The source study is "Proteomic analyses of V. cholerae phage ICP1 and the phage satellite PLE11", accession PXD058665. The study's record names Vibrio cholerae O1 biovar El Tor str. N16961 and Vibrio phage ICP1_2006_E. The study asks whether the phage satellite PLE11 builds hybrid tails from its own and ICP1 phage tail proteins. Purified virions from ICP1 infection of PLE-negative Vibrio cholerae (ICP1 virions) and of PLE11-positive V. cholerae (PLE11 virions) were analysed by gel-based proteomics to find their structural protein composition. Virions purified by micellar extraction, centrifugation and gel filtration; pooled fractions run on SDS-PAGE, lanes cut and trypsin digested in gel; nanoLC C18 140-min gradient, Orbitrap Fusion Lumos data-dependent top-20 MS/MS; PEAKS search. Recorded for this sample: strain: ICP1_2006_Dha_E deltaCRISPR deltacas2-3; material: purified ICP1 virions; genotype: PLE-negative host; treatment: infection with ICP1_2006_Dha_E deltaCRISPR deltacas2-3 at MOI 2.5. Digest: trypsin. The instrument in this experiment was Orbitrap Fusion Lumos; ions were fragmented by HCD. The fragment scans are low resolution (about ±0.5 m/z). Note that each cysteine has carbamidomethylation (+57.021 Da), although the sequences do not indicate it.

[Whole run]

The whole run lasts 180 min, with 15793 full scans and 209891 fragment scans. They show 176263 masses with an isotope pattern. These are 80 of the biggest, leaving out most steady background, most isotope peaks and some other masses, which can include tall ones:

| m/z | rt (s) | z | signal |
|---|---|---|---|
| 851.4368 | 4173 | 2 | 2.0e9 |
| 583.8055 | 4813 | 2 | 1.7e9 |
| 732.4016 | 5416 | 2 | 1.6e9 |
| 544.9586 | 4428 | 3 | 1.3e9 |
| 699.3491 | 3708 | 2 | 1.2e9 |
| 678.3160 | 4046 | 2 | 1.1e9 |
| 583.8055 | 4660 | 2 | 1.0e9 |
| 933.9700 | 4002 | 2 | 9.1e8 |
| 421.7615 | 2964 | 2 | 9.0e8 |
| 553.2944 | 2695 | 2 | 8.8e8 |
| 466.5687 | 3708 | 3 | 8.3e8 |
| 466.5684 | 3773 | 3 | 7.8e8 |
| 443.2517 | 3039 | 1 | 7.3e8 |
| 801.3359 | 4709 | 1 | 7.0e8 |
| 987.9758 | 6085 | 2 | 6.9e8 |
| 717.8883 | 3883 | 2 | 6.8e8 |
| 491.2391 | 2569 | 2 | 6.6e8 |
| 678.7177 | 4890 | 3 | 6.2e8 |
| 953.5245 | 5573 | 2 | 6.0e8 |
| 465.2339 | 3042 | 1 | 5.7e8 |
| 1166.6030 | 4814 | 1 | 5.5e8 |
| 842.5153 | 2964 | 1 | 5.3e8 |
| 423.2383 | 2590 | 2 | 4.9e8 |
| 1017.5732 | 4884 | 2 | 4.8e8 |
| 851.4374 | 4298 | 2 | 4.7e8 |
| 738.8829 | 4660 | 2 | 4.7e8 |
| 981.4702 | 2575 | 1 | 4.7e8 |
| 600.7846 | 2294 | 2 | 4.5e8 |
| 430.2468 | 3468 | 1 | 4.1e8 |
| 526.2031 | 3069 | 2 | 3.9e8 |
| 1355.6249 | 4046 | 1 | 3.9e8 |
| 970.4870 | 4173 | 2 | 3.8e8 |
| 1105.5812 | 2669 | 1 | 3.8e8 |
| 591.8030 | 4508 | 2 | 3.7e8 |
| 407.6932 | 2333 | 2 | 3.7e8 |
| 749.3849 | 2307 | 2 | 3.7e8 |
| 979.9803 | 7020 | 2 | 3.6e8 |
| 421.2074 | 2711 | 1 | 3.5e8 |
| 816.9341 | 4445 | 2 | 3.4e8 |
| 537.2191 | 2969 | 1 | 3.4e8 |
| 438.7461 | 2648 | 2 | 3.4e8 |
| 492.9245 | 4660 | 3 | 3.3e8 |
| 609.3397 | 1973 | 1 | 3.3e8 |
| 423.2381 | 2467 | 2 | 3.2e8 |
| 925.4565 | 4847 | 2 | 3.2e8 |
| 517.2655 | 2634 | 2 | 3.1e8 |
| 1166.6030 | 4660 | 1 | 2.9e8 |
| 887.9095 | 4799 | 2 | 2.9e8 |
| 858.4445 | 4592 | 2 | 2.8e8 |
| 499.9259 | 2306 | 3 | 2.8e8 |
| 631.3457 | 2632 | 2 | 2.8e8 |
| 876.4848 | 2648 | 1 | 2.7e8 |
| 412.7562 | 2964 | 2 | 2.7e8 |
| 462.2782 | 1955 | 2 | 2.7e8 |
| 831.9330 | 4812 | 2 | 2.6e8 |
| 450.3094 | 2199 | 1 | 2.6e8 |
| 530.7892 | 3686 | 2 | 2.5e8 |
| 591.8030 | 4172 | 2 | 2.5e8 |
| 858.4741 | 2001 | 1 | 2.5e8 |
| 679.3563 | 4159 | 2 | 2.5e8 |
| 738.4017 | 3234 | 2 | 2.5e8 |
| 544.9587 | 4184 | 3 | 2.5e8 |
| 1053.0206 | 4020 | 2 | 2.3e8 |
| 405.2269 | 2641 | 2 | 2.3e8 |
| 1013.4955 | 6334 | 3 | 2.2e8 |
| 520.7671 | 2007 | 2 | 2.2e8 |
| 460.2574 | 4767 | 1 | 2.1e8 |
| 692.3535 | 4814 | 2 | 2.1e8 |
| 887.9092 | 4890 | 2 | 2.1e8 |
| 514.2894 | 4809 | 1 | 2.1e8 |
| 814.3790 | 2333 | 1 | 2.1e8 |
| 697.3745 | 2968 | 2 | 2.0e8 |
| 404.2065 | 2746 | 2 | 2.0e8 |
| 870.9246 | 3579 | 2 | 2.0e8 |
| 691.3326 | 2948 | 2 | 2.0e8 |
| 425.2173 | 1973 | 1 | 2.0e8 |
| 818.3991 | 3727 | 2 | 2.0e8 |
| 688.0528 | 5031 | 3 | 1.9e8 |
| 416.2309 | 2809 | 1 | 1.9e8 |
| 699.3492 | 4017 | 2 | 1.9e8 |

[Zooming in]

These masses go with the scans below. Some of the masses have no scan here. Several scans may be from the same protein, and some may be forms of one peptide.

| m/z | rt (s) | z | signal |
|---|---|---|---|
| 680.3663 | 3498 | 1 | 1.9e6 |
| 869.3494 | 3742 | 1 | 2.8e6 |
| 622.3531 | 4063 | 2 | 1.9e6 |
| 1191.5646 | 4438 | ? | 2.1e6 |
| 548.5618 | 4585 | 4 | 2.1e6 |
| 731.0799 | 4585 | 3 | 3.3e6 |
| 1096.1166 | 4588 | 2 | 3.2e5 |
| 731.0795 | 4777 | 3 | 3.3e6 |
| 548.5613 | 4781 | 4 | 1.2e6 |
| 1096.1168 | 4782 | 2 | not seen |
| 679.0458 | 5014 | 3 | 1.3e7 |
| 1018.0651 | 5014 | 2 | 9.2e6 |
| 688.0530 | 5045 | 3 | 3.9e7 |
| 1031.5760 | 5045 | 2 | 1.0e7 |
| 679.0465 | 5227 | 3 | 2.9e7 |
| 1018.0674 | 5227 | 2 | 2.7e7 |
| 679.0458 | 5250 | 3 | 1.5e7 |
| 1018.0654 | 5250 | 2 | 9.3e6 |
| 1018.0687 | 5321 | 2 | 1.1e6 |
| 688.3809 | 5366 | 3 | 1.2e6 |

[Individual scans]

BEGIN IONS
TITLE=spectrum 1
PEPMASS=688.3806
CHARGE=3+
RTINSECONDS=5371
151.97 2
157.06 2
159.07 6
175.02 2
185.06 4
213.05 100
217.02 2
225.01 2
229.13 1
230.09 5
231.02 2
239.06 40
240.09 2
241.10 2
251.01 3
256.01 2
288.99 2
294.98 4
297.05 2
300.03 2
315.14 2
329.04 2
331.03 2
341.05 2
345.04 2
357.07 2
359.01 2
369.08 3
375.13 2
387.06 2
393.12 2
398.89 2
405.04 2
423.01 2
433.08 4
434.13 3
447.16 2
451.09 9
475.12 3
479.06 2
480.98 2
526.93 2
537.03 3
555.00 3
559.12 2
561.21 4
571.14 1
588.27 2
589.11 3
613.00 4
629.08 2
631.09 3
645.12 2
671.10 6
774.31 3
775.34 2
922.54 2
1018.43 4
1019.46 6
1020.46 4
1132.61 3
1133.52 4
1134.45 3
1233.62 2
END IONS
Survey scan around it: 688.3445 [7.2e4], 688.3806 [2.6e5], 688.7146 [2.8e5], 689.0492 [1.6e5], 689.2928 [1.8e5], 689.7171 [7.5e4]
Identified fragments: 157.06 = y1-H2O, 159.07 = b2, 175.02 = y1, 230.09 = b3, 315.14 = a4, 387.06 = y3-NH3, 475.12 = y4, 774.31 = y7, 775.34 = y7 13C, 1018.43 = y9, 1132.61 = y10
Leading candidate: TGAIN(+0.98)TTTAVNPFSVLATKR (tentative, 45%); TGAINTTTAVN(+0.98)PFSVLATKR (speculative, 15%); other (tentative, 40%)
From: Putative major head protein (ORF122, F1D1E5, Vibrio phage ICP1), if the peptide is right

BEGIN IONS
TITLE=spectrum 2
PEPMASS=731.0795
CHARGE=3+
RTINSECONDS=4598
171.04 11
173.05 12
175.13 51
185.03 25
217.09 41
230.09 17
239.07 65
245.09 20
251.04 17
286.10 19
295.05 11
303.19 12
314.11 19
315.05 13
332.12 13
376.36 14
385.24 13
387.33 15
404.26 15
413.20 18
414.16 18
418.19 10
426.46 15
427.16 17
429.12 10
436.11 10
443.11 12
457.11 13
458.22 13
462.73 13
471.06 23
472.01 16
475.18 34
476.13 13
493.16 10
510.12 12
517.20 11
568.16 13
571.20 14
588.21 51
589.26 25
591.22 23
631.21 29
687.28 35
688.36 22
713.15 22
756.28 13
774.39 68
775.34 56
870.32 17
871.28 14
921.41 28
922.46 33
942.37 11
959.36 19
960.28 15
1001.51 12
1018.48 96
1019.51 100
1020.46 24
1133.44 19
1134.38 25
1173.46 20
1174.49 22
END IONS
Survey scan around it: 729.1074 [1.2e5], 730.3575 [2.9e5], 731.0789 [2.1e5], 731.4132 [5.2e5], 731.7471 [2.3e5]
Identified fragments: 175.13 = y1, 230.09 = b2, 286.10 = y2-NH3, 303.19 = y2, 404.26 = y3, 457.11 = y4-H2O, 471.06 = b5 or b10-H2O++, 475.18 = y4, 476.13 = y4 13C, 568.16 = b6-NH3, 571.20 = y5-NH3, 588.21 = y5, 589.26 = y5 13C, 687.28 = y6, 774.39 = y7, 870.32 = b9-H2O, 921.41 = y8, 959.36 = b10, 1018.48 = y9, 1133.44 = y10, 1173.46 = b12
Leading candidate: KTGAINTTTAVN(+0.98)PFSVLATKR (fair, 80%); KTGAIN(+0.98)TTTAVNPFSVLATKR (speculative, 5%)
From: Putative major head protein (ORF122, F1D1E5, Vibrio phage ICP1)

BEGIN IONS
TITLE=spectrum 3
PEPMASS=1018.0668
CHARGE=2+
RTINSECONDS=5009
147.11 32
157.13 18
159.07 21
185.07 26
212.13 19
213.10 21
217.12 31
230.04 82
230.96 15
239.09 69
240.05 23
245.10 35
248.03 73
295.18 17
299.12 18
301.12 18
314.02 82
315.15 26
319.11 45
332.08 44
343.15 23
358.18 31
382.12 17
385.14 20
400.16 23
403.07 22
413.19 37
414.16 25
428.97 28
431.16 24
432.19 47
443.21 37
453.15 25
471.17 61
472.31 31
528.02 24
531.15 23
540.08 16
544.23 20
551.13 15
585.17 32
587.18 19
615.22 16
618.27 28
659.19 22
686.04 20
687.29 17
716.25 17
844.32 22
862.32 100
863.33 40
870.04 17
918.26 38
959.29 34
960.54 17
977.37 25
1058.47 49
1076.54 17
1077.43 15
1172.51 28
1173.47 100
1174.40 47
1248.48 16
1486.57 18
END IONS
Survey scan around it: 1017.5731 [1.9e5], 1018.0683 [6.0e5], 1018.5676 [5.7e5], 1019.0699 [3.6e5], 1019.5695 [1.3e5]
Identified fragments: 147.11 = y1, 212.13 = b2-H2O, 213.10 = b2-NH3, 230.04 = b2, 248.03 = y2, 301.12 = y3-H2O, 319.11 = y3, 358.18 = b4, 432.19 = y4, 443.21 = a5, 453.15 = b5-H2O, 471.17 = b5, 531.15 = y5, 585.17 = b6, 587.18 = b12++, 618.27 = y6, 844.32 = y8-H2O, 862.32 = y8, 863.33 = y8 13C, 959.29 = b10, 977.37 = y9, 1058.47 = b11, 1076.54 = y10, 1173.47 = b12, 1174.40 = b12 13C, 1248.48 = y12, 1486.57 = b15-H2O
Leading candidate: KTGAINTTTAVN(+0.98)PFSVLATK (good, 95%)
From: Putative major head protein (ORF122, F1D1E5, Vibrio phage ICP1)

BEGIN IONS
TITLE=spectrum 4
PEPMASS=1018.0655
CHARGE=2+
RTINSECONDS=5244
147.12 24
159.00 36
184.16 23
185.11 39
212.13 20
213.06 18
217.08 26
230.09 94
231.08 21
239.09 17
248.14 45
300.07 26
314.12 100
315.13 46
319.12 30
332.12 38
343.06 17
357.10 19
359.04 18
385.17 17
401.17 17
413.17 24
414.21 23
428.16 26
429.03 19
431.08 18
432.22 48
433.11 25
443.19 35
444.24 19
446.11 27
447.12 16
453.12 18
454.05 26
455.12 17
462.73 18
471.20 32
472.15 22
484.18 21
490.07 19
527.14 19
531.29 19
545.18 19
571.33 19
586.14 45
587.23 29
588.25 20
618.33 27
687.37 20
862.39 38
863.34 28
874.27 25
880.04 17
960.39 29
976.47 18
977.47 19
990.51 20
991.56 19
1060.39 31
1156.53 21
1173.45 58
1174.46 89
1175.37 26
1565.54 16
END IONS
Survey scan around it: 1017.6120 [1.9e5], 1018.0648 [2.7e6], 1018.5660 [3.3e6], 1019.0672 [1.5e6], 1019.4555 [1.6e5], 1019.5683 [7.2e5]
Same precursor as scan 3, but 4 min later. A modification may sit on another residue here, which would move the fragments between the two sites. Recurring here: that scan's b12, y1, y2, y3, y4, y5, y6 and y8.
Identified fragments: 147.12 = y1, 212.13 = b2-H2O, 230.09 = b2, 248.14 = y2, 319.12 = y3, 432.22 = y4, 443.19 = a5, 453.12 = b5-H2O, 471.20 = b5, 531.29 = y5, 586.14 = b6, 618.33 = y6, 687.37 = b7, 862.39 = y8, 960.39 = b10, 976.47 = y9, 1156.53 = b12-NH3, 1173.45 = b12
Leading candidate: KTGAIN(+0.98)TTTAVNPFSVLATK (fair, 80%); other (speculative, 20%)
From: Putative major head protein (ORF122, F1D1E5, Vibrio phage ICP1), if the peptide is right

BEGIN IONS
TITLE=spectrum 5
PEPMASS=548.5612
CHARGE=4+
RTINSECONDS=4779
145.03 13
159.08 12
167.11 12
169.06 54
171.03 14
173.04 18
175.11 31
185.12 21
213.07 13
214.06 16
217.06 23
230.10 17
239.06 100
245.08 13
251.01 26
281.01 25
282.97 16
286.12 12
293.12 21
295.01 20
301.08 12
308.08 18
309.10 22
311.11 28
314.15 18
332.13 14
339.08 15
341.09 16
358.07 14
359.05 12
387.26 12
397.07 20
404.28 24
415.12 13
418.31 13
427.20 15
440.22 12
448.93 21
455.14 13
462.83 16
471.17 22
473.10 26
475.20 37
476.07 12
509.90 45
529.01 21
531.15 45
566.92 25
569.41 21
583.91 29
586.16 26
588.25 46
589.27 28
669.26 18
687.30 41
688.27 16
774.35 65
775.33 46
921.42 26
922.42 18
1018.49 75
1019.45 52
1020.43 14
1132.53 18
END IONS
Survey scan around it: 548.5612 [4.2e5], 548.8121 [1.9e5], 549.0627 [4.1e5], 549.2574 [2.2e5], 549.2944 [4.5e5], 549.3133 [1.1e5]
Against scan 3, the neutral mass is about 156.10 Da heavier. Shared peaks include scan 3's b2, b4 and b5. Moved by the same mass: scan 3's y2 to 404.28 (y3 here), y3 to 475.20 (y4 here), y4 to 588.25 (y5 here), y6 to 774.35 (y7 here), y8 to 1018.49 (y9 here).
Identified fragments: 175.11 = y1, 230.10 = b2, 286.12 = y2-NH3, 341.09 = b4-NH3, 358.07 = b4, 404.28 = y3, 471.17 = b5, 475.20 = y4, 476.07 = y4 13C, 509.90 = y9++, 566.92 = y10++, 586.16 = b6, 588.25 = y5, 669.26 = b7-H2O or y6-H2O, 687.30 = y6 or b7, 774.35 = y7, 921.42 = y8, 922.42 = y8 13C, 1018.49 = y9, 1019.45 = y9 13C, 1132.53 = y10
Leading candidate: KTGAIN(+0.98)TTTAVNPFSVLATKR (good, 85%); KTGAINTTTAVN(+0.98)PFSVLATKR (speculative, 5%)
From: Putative major head protein (ORF122, F1D1E5, Vibrio phage ICP1)

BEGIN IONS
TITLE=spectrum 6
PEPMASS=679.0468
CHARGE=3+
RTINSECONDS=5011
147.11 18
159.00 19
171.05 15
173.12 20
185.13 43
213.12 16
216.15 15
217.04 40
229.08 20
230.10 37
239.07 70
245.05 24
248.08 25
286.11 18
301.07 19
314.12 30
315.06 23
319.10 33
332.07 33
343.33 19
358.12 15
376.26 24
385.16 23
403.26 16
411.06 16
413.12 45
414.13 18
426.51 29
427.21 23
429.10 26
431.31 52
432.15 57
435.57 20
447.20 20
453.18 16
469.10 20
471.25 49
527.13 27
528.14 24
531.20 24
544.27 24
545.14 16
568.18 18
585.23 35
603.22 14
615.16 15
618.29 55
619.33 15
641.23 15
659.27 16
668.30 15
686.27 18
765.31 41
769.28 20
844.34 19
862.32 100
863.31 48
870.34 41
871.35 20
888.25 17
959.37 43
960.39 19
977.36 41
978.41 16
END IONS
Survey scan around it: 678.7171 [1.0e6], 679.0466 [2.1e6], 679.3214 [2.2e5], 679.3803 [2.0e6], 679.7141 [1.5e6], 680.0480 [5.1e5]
Same neutral mass as scan 3, in a different charge state and at about the same time. The peaks in common include that scan's y1, y2, y3, y4, y5, y6, y8 and y9.
Identified fragments: 147.11 = y1, 230.10 = b2, 248.08 = y2, 301.07 = y3-H2O, 319.10 = y3, 358.12 = b4, 432.15 = y4, 453.18 = b5-H2O, 471.25 = b5, 531.20 = y5, 568.18 = b6-NH3, 585.23 = b6, 618.29 = y6, 619.33 = y6 13C, 668.30 = b7-H2O, 686.27 = b7, 765.31 = y7, 769.28 = b8-H2O, 862.32 = y8, 863.31 = y8 13C, 870.34 = b9-H2O, 959.37 = b10, 977.36 = y9, 978.41 = y9 13C
Leading candidate: KTGAINTTTAVN(+0.98)PFSVLATK (good, 95%)
From: Putative major head protein (ORF122, F1D1E5, Vibrio phage ICP1)

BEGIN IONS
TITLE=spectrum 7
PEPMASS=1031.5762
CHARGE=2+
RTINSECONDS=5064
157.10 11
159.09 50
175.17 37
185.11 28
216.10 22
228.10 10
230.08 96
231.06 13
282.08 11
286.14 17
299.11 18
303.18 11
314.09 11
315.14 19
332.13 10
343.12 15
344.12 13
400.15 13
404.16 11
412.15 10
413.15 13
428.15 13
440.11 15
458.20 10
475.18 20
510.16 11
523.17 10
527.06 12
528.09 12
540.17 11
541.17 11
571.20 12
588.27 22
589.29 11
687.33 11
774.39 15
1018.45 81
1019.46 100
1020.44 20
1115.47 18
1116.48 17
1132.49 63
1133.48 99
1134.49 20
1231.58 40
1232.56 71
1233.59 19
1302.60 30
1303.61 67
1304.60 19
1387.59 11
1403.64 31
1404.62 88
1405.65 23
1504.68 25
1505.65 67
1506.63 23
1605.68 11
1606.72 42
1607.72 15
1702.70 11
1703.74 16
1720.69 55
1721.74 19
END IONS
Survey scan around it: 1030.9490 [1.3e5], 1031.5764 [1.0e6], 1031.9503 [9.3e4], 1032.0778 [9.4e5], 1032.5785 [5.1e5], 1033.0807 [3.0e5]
Relative to scan 5, this peptide measures about 129.08 Da lighter. Shared peaks include scan 5's y1, y3, y4, y5, y7, y9 and y10.
Identified fragments: 159.09 = b2, 175.17 = y1, 230.08 = b3, 303.18 = y2, 315.14 = a4, 343.12 = b4, 404.16 = y3, 440.11 = b5-NH3, 458.20 = y4-NH3, 475.18 = y4, 540.17 = b6-H2O, 571.20 = y5-NH3, 588.27 = y5, 589.29 = y5 13C, 687.33 = y6, 774.39 = y7, 1018.45 = y9, 1115.47 = y10-NH3, 1132.49 = y10, 1231.58 = y11, 1302.60 = y12, 1403.64 = y13, 1504.68 = y14, 1605.68 = y15, 1702.70 = y16-NH3
Leading candidate: TGAINTTTAVNPFSVLATKR (firm, 99%)
From: Putative major head protein (ORF122, F1D1E5, Vibrio phage ICP1)

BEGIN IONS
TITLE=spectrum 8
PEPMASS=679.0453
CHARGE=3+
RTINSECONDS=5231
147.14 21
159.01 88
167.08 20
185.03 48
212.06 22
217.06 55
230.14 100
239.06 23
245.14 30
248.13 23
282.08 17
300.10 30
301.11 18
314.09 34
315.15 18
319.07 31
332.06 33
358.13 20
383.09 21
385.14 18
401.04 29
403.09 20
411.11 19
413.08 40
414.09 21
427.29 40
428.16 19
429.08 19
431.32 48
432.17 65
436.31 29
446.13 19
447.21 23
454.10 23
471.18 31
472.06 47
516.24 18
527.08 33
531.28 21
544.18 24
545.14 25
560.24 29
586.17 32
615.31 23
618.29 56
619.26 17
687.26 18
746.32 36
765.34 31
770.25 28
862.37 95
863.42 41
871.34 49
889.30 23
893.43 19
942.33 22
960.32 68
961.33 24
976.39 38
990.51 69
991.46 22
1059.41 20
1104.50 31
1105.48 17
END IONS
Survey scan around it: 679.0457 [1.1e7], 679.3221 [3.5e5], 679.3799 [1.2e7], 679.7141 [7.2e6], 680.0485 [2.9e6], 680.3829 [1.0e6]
Same precursor as scan 6, but 4 min later. A modification may sit on another residue here, which would move the fragments between the two sites. Shared peaks include scan 6's y1, y2, y3, y4, y5, y6, y7 and y8.
Identified fragments: 147.14 = y1, 212.06 = b2-H2O, 230.14 = b2, 248.13 = y2, 319.07 = y3, 358.13 = b4, 383.09 = y7++, 432.17 = y4, 454.10 = b5-NH3, 471.18 = b5, 531.28 = y5, 586.17 = b6, 615.31 = y12-H2O++, 618.29 = y6, 619.26 = y6 13C, 687.26 = b7, 765.34 = y7, 770.25 = b8-H2O, 862.37 = y8, 863.42 = y8 13C, 871.34 = b9-H2O, 889.30 = b9, 942.33 = b10-H2O, 960.32 = b10, 961.33 = b10 13C, 976.39 = y9, 1059.41 = b11
Leading candidate: KTGAIN(+0.98)TTTAVNPFSVLATK (good, 95%)
From: Putative major head protein (ORF122, F1D1E5, Vibrio phage ICP1)

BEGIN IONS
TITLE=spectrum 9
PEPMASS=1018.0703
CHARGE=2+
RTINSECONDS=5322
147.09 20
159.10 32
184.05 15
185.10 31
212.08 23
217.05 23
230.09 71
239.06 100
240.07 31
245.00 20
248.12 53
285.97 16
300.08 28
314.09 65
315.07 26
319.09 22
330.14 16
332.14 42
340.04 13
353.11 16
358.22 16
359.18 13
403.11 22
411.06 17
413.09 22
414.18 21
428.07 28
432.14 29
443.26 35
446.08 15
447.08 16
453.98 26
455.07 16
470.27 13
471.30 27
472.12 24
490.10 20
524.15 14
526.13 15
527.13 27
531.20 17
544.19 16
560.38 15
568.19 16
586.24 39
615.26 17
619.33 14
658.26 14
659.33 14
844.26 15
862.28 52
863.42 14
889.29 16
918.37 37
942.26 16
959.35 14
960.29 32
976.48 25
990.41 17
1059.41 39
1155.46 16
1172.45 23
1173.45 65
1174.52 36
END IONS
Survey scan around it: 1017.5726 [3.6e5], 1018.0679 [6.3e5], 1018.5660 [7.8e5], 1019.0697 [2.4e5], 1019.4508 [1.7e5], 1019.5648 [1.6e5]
The same precursor as scan 3, but 5 min later. A modification may sit on another residue here, which would move the fragments between the two sites. Shared peaks include that scan's b5, b12, y1, y2, y3, y4, y5 and y8.
Identified fragments: 147.09 = y1, 212.08 = b2-H2O, 230.09 = b2, 248.12 = y2, 319.09 = y3, 330.14 = a4, 340.04 = b4-H2O, 358.22 = b4, 432.14 = y4, 443.26 = a5, 471.30 = b5, 531.20 = y5, 568.19 = b6-H2O, 586.24 = b6, 659.33 = a7, 862.28 = y8, 863.42 = y8 13C, 889.29 = b9, 942.26 = b10-H2O, 959.35 = y9-NH3, 960.29 = b10, 976.48 = y9, 1059.41 = b11, 1155.46 = b12-H2O, 1173.45 = b12, 1174.52 = b12 13C
Leading candidate: KTGAIN(+0.98)TTTAVNPFSVLATK (good, 85%); other (speculative, 15%)
From: Putative major head protein (ORF122, F1D1E5, Vibrio phage ICP1)

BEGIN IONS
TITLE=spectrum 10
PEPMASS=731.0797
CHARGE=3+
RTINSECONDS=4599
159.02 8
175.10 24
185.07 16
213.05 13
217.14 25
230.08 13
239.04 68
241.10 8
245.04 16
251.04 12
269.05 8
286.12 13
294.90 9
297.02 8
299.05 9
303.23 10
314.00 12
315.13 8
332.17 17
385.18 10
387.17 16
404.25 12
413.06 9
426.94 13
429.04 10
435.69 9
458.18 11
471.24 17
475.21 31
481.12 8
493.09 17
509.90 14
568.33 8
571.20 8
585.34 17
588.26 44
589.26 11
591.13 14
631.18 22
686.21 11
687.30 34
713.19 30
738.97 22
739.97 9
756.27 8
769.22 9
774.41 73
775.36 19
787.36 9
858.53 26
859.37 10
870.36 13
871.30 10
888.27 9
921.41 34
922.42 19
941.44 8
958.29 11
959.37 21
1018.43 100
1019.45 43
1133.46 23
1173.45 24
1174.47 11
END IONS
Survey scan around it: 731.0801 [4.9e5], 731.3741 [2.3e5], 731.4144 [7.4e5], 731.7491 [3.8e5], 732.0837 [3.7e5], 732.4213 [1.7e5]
Same neutral mass as scan 5, in a different charge state, but 3 min earlier. A modification may sit on another residue here, which would move the fragments between the two sites. Recurring here: that scan's y1, y3, y4, y5, y7, y8, y9 and y9++.
Identified fragments: 175.10 = y1, 213.05 = b2-NH3, 230.08 = b2, 269.05 = b3-H2O, 303.23 = y2, 404.25 = y3, 458.18 = y4-NH3, 471.24 = b5 or b10-H2O++, 475.21 = y4, 509.90 = y9++, 571.20 = y5-NH3, 585.34 = b6, 588.26 = y5, 589.26 = y5 13C, 686.21 = b7, 687.30 = y6, 774.41 = y7, 775.36 = y7 13C, 787.36 = b8, 870.36 = b9-H2O, 888.27 = b9, 921.41 = y8, 922.42 = y8 13C, 959.37 = b10, 1018.43 = y9, 1019.45 = y9 13C, 1133.46 = y10, 1173.45 = b12, 1174.47 = b12 13C
Leading candidate: KTGAINTTTAVN(+0.98)PFSVLATKR (firm, 98%)
From: Putative major head protein (ORF122, F1D1E5, Vibrio phage ICP1)

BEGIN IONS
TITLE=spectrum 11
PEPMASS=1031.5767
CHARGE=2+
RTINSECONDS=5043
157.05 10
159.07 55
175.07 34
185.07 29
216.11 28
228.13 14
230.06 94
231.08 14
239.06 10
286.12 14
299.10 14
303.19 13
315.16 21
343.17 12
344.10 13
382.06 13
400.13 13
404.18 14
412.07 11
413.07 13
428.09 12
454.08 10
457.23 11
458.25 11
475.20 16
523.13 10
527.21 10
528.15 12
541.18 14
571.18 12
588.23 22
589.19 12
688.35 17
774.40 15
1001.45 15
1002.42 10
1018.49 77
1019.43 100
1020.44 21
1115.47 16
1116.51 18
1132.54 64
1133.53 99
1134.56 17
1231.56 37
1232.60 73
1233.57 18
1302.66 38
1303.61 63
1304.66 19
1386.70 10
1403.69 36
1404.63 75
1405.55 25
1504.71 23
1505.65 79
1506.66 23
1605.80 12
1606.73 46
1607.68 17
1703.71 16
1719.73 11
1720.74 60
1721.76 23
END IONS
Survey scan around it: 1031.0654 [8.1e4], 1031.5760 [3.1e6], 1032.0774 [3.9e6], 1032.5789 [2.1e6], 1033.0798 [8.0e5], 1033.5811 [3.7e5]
The same precursor as scan 7 and at about the same time. The peaks in common include that scan's y7, y9, y10, y11, y12, y13, y14 and y15.
Identified fragments: 157.05 = y1-H2O, 159.07 = b2, 175.07 = y1, 230.06 = b3, 286.12 = y2-NH3, 303.19 = y2, 315.16 = a4, 343.17 = b4, 404.18 = y3, 457.23 = b5 or y4-H2O, 475.20 = y4, 541.18 = b6-NH3, 571.18 = y5-NH3, 588.23 = y5, 774.40 = y7, 1001.45 = y9-NH3, 1002.42 = y9-NH3 13C, 1018.49 = y9, 1115.47 = y10-NH3, 1132.54 = y10, 1231.56 = y11, 1302.66 = y12, 1386.70 = y13-NH3, 1403.69 = y13, 1504.71 = y14, 1605.80 = y15, 1719.73 = y16
Leading candidate: TGAINTTTAVNPFSVLATKR (firm, 99%)
From: Putative major head protein (ORF122, F1D1E5, Vibrio phage ICP1)

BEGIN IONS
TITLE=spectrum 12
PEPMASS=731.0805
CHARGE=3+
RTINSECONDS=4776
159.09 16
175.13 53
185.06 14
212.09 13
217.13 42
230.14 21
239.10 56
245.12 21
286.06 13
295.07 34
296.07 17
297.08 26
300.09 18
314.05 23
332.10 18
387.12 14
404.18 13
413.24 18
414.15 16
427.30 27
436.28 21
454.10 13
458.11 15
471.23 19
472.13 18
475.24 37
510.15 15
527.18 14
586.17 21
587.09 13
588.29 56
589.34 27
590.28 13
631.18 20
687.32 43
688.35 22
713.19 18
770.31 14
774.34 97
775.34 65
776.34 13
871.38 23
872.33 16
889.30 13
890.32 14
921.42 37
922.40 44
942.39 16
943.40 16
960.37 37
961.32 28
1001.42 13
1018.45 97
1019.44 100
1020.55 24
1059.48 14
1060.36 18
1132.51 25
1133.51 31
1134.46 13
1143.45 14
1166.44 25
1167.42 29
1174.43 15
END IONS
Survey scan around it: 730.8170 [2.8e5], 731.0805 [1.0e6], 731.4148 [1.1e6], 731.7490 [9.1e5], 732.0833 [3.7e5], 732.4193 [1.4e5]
The same precursor as scan 10, but 3 min later. A modification may sit on another residue here, which would move the fragments between the two sites. The peaks in common include that scan's y1, y3, y4, y5, y6, y7, y8 and y9.
Identified fragments: 175.13 = y1, 212.09 = b2-H2O, 230.14 = b2, 286.06 = y2-NH3, 295.07 = y5++, 387.12 = y3-NH3, 404.18 = y3, 454.10 = b5-NH3, 458.11 = y4-NH3, 471.23 = b5, 475.24 = y4, 586.17 = b6, 588.29 = y5, 589.34 = y5 13C, 687.32 = y6, 688.35 = y6 13C, 770.31 = b8-H2O, 774.34 = y7, 871.38 = b9-H2O, 889.30 = b9, 921.42 = y8, 942.39 = b10-H2O, 960.37 = b10, 961.32 = b10 13C, 1001.42 = y9-NH3, 1018.45 = y9, 1059.48 = b11, 1132.51 = y10
Leading candidate: KTGAIN(+0.98)TTTAVNPFSVLATKR (good, 95%)
From: Putative major head protein (ORF122, F1D1E5, Vibrio phage ICP1)

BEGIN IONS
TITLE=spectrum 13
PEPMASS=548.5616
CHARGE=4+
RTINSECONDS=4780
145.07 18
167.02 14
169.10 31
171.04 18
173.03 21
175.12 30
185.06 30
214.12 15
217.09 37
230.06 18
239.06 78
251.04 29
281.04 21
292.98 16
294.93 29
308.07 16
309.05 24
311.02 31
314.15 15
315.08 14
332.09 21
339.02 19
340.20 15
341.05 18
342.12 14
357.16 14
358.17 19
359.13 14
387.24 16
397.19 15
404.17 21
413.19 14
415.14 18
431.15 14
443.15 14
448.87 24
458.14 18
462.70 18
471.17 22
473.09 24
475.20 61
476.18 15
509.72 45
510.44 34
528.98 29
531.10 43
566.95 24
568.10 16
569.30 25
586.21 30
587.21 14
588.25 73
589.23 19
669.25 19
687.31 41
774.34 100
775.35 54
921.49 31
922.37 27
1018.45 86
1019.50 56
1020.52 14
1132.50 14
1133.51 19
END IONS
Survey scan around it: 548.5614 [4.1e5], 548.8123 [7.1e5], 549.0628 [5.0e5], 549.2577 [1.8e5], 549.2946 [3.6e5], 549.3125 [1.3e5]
The same neutral mass as scan 10, at another charge, but 3 min later. A modification may sit on another residue here, which would move the fragments between the two sites. Shared peaks include scan 10's y1, y3, y4, y5, y7, y8, y9 and y9++.
Identified fragments: 175.12 = y1, 230.06 = b2, 341.05 = b4-NH3, 358.17 = b4, 404.17 = y3, 458.14 = y4-NH3, 471.17 = b5, 475.20 = y4, 476.18 = y4 13C, 509.72 = y9++, 566.95 = y10++, 586.21 = b6, 588.25 = y5, 589.23 = y5 13C, 669.25 = b7-H2O or y6-H2O, 687.31 = y6 or b7, 774.34 = y7, 775.35 = y7 13C, 921.49 = y8, 1018.45 = y9, 1019.50 = y9 13C, 1132.50 = y10
Leading candidate: KTGAIN(+0.98)TTTAVNPFSVLATKR (good, 85%); KTGAINTTTAVN(+0.98)PFSVLATKR (speculative, 10%)
From: Putative major head protein (ORF122, F1D1E5, Vibrio phage ICP1)

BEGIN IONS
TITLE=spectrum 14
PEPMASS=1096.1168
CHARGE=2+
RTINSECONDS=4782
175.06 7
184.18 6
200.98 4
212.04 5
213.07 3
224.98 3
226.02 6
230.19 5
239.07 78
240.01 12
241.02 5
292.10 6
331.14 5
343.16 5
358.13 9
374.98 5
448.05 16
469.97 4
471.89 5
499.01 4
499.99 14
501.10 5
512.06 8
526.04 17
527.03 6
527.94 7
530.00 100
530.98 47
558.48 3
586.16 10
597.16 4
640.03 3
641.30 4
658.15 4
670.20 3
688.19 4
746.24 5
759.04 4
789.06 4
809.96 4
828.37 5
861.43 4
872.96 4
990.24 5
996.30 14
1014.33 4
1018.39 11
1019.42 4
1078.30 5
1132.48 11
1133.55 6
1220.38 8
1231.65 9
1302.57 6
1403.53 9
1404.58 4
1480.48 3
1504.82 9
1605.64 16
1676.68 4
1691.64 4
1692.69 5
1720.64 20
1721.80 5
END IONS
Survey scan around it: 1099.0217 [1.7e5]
The same neutral mass as scan 12, in a different charge state and at about the same time. Shared peaks include scan 12's b2, b6, y1, y9 and y10.
Identified fragments: 175.06 = y1, 212.04 = b2-H2O, 230.19 = b2, 358.13 = b4, 530.00 = b11++, 586.16 = b6, 1018.39 = y9, 1019.42 = y9 13C, 1132.48 = y10, 1133.55 = y10 13C, 1231.65 = y11, 1302.57 = y12, 1403.53 = y13, 1404.58 = y13 13C, 1504.82 = y14, 1605.64 = y15, 1720.64 = y16, 1721.80 = y16 13C
Leading candidate: KTGAIN(+0.98)TTTAVNPFSVLATKR (firm, 98%)
From: Putative major head protein (ORF122, F1D1E5, Vibrio phage ICP1)

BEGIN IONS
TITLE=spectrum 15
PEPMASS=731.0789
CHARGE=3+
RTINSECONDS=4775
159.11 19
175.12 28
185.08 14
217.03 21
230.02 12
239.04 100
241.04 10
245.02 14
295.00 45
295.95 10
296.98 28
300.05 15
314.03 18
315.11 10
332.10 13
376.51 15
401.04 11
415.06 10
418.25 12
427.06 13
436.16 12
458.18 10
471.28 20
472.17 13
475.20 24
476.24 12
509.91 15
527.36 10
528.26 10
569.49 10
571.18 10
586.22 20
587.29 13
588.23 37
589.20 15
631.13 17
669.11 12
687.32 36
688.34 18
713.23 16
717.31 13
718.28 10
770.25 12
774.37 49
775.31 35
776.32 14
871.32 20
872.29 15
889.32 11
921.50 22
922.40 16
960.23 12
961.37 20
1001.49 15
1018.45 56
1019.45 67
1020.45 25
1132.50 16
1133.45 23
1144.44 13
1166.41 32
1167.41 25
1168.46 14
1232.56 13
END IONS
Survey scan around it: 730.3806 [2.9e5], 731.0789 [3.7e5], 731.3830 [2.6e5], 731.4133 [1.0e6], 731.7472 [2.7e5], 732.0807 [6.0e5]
The same neutral mass as scan 5, at another charge and at about the same time. Recurring here: that scan's y1, y4, y5, y7, y8, y9, y9++ and y10.
Identified fragments: 175.12 = y1, 230.02 = b2, 295.00 = y5++, 458.18 = y4-NH3, 471.28 = b5, 475.20 = y4, 509.91 = y9++, 586.22 = b6, 588.23 = y5, 589.20 = y5 13C, 687.32 = y6 or b7, 774.37 = y7, 871.32 = b9-H2O, 889.32 = b9, 921.50 = y8, 922.40 = y8 13C, 1001.49 = y9-NH3, 1018.45 = y9, 1132.50 = y10
Leading candidate: KTGAIN(+0.98)TTTAVNPFSVLATKR (good, 95%)
From: Putative major head protein (ORF122, F1D1E5, Vibrio phage ICP1)

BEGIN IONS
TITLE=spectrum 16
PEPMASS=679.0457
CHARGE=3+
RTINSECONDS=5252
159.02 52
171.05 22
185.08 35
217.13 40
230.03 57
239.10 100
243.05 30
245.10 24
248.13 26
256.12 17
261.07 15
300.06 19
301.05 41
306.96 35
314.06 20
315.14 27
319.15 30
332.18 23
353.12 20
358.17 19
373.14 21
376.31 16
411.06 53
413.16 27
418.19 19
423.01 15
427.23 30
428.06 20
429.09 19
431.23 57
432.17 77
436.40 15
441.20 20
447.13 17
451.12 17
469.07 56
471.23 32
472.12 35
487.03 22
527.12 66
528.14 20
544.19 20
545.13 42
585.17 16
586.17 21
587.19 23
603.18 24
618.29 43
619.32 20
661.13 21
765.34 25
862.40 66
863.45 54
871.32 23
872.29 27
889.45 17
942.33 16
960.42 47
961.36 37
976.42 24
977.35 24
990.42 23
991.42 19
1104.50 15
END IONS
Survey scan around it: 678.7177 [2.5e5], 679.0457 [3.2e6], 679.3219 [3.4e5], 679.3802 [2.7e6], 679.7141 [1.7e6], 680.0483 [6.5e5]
The same precursor as scan 8 and at about the same time. Recurring here: scan 8's b10, y2, y3, y4, y6, y7, y8 and y9.
Identified fragments: 230.03 = b2, 248.13 = y2, 319.15 = y3, 358.17 = b4, 432.17 = y4, 471.23 = b5, 586.17 = b6, 587.19 = b12++, 618.29 = y6, 619.32 = y6 13C, 765.34 = y7, 862.40 = y8, 871.32 = b9-H2O, 889.45 = b9, 960.42 = b10, 976.42 = y9
Leading candidate: KTGAIN(+0.98)TTTAVNPFSVLATK (good, 90%)
From: Putative major head protein (ORF122, F1D1E5, Vibrio phage ICP1)

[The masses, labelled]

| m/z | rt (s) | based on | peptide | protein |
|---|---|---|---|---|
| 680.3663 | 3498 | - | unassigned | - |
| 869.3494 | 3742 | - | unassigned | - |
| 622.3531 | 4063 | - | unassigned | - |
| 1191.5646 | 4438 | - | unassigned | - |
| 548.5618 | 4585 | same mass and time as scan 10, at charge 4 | KTGAINTTTAVN(+0.98)PFSVLATKR | ORF122 |
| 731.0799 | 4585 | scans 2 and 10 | KTGAINTTTAVN(+0.98)PFSVLATKR | ORF122 |
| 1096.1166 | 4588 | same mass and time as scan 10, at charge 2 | KTGAINTTTAVN(+0.98)PFSVLATKR | ORF122 |
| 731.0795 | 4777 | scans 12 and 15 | KTGAIN(+0.98)TTTAVNPFSVLATKR | ORF122 |
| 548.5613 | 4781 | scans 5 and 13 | KTGAIN(+0.98)TTTAVNPFSVLATKR (site uncertain) | ORF122 |
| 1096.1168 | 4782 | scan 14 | KTGAIN(+0.98)TTTAVNPFSVLATKR | ORF122 |
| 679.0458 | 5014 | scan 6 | KTGAINTTTAVN(+0.98)PFSVLATK | ORF122 |
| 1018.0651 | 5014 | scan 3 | KTGAINTTTAVN(+0.98)PFSVLATK | ORF122 |
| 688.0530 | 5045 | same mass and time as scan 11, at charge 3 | TGAINTTTAVNPFSVLATKR | ORF122 |
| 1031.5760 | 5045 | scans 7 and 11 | TGAINTTTAVNPFSVLATKR | ORF122 |
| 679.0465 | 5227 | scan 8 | KTGAIN(+0.98)TTTAVNPFSVLATK | ORF122 |
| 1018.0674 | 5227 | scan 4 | KTGAIN(+0.98)TTTAVNPFSVLATK (uncertain) | ORF122, if the peptide is right |
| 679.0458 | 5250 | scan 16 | KTGAIN(+0.98)TTTAVNPFSVLATK | ORF122 |
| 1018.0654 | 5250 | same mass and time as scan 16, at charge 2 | KTGAIN(+0.98)TTTAVNPFSVLATK | ORF122 |
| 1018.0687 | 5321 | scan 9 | KTGAIN(+0.98)TTTAVNPFSVLATK | ORF122 |
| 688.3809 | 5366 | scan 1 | TGAIN(+0.98)TTTAVNPFSVLATKR (only a guess) | ORF122, if the peptide is right |

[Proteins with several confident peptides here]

- Scans 2, 3, 5, 6, 7, 8, 9, 10, 11, 12, 13, 14, 15 and 16: 3 peptides of Putative major head protein (ORF122, F1D1E5, Vibrio phage ICP1). These scans cover residues 168-188 of its 339 residues. Scans 1 and 4 may belong here too.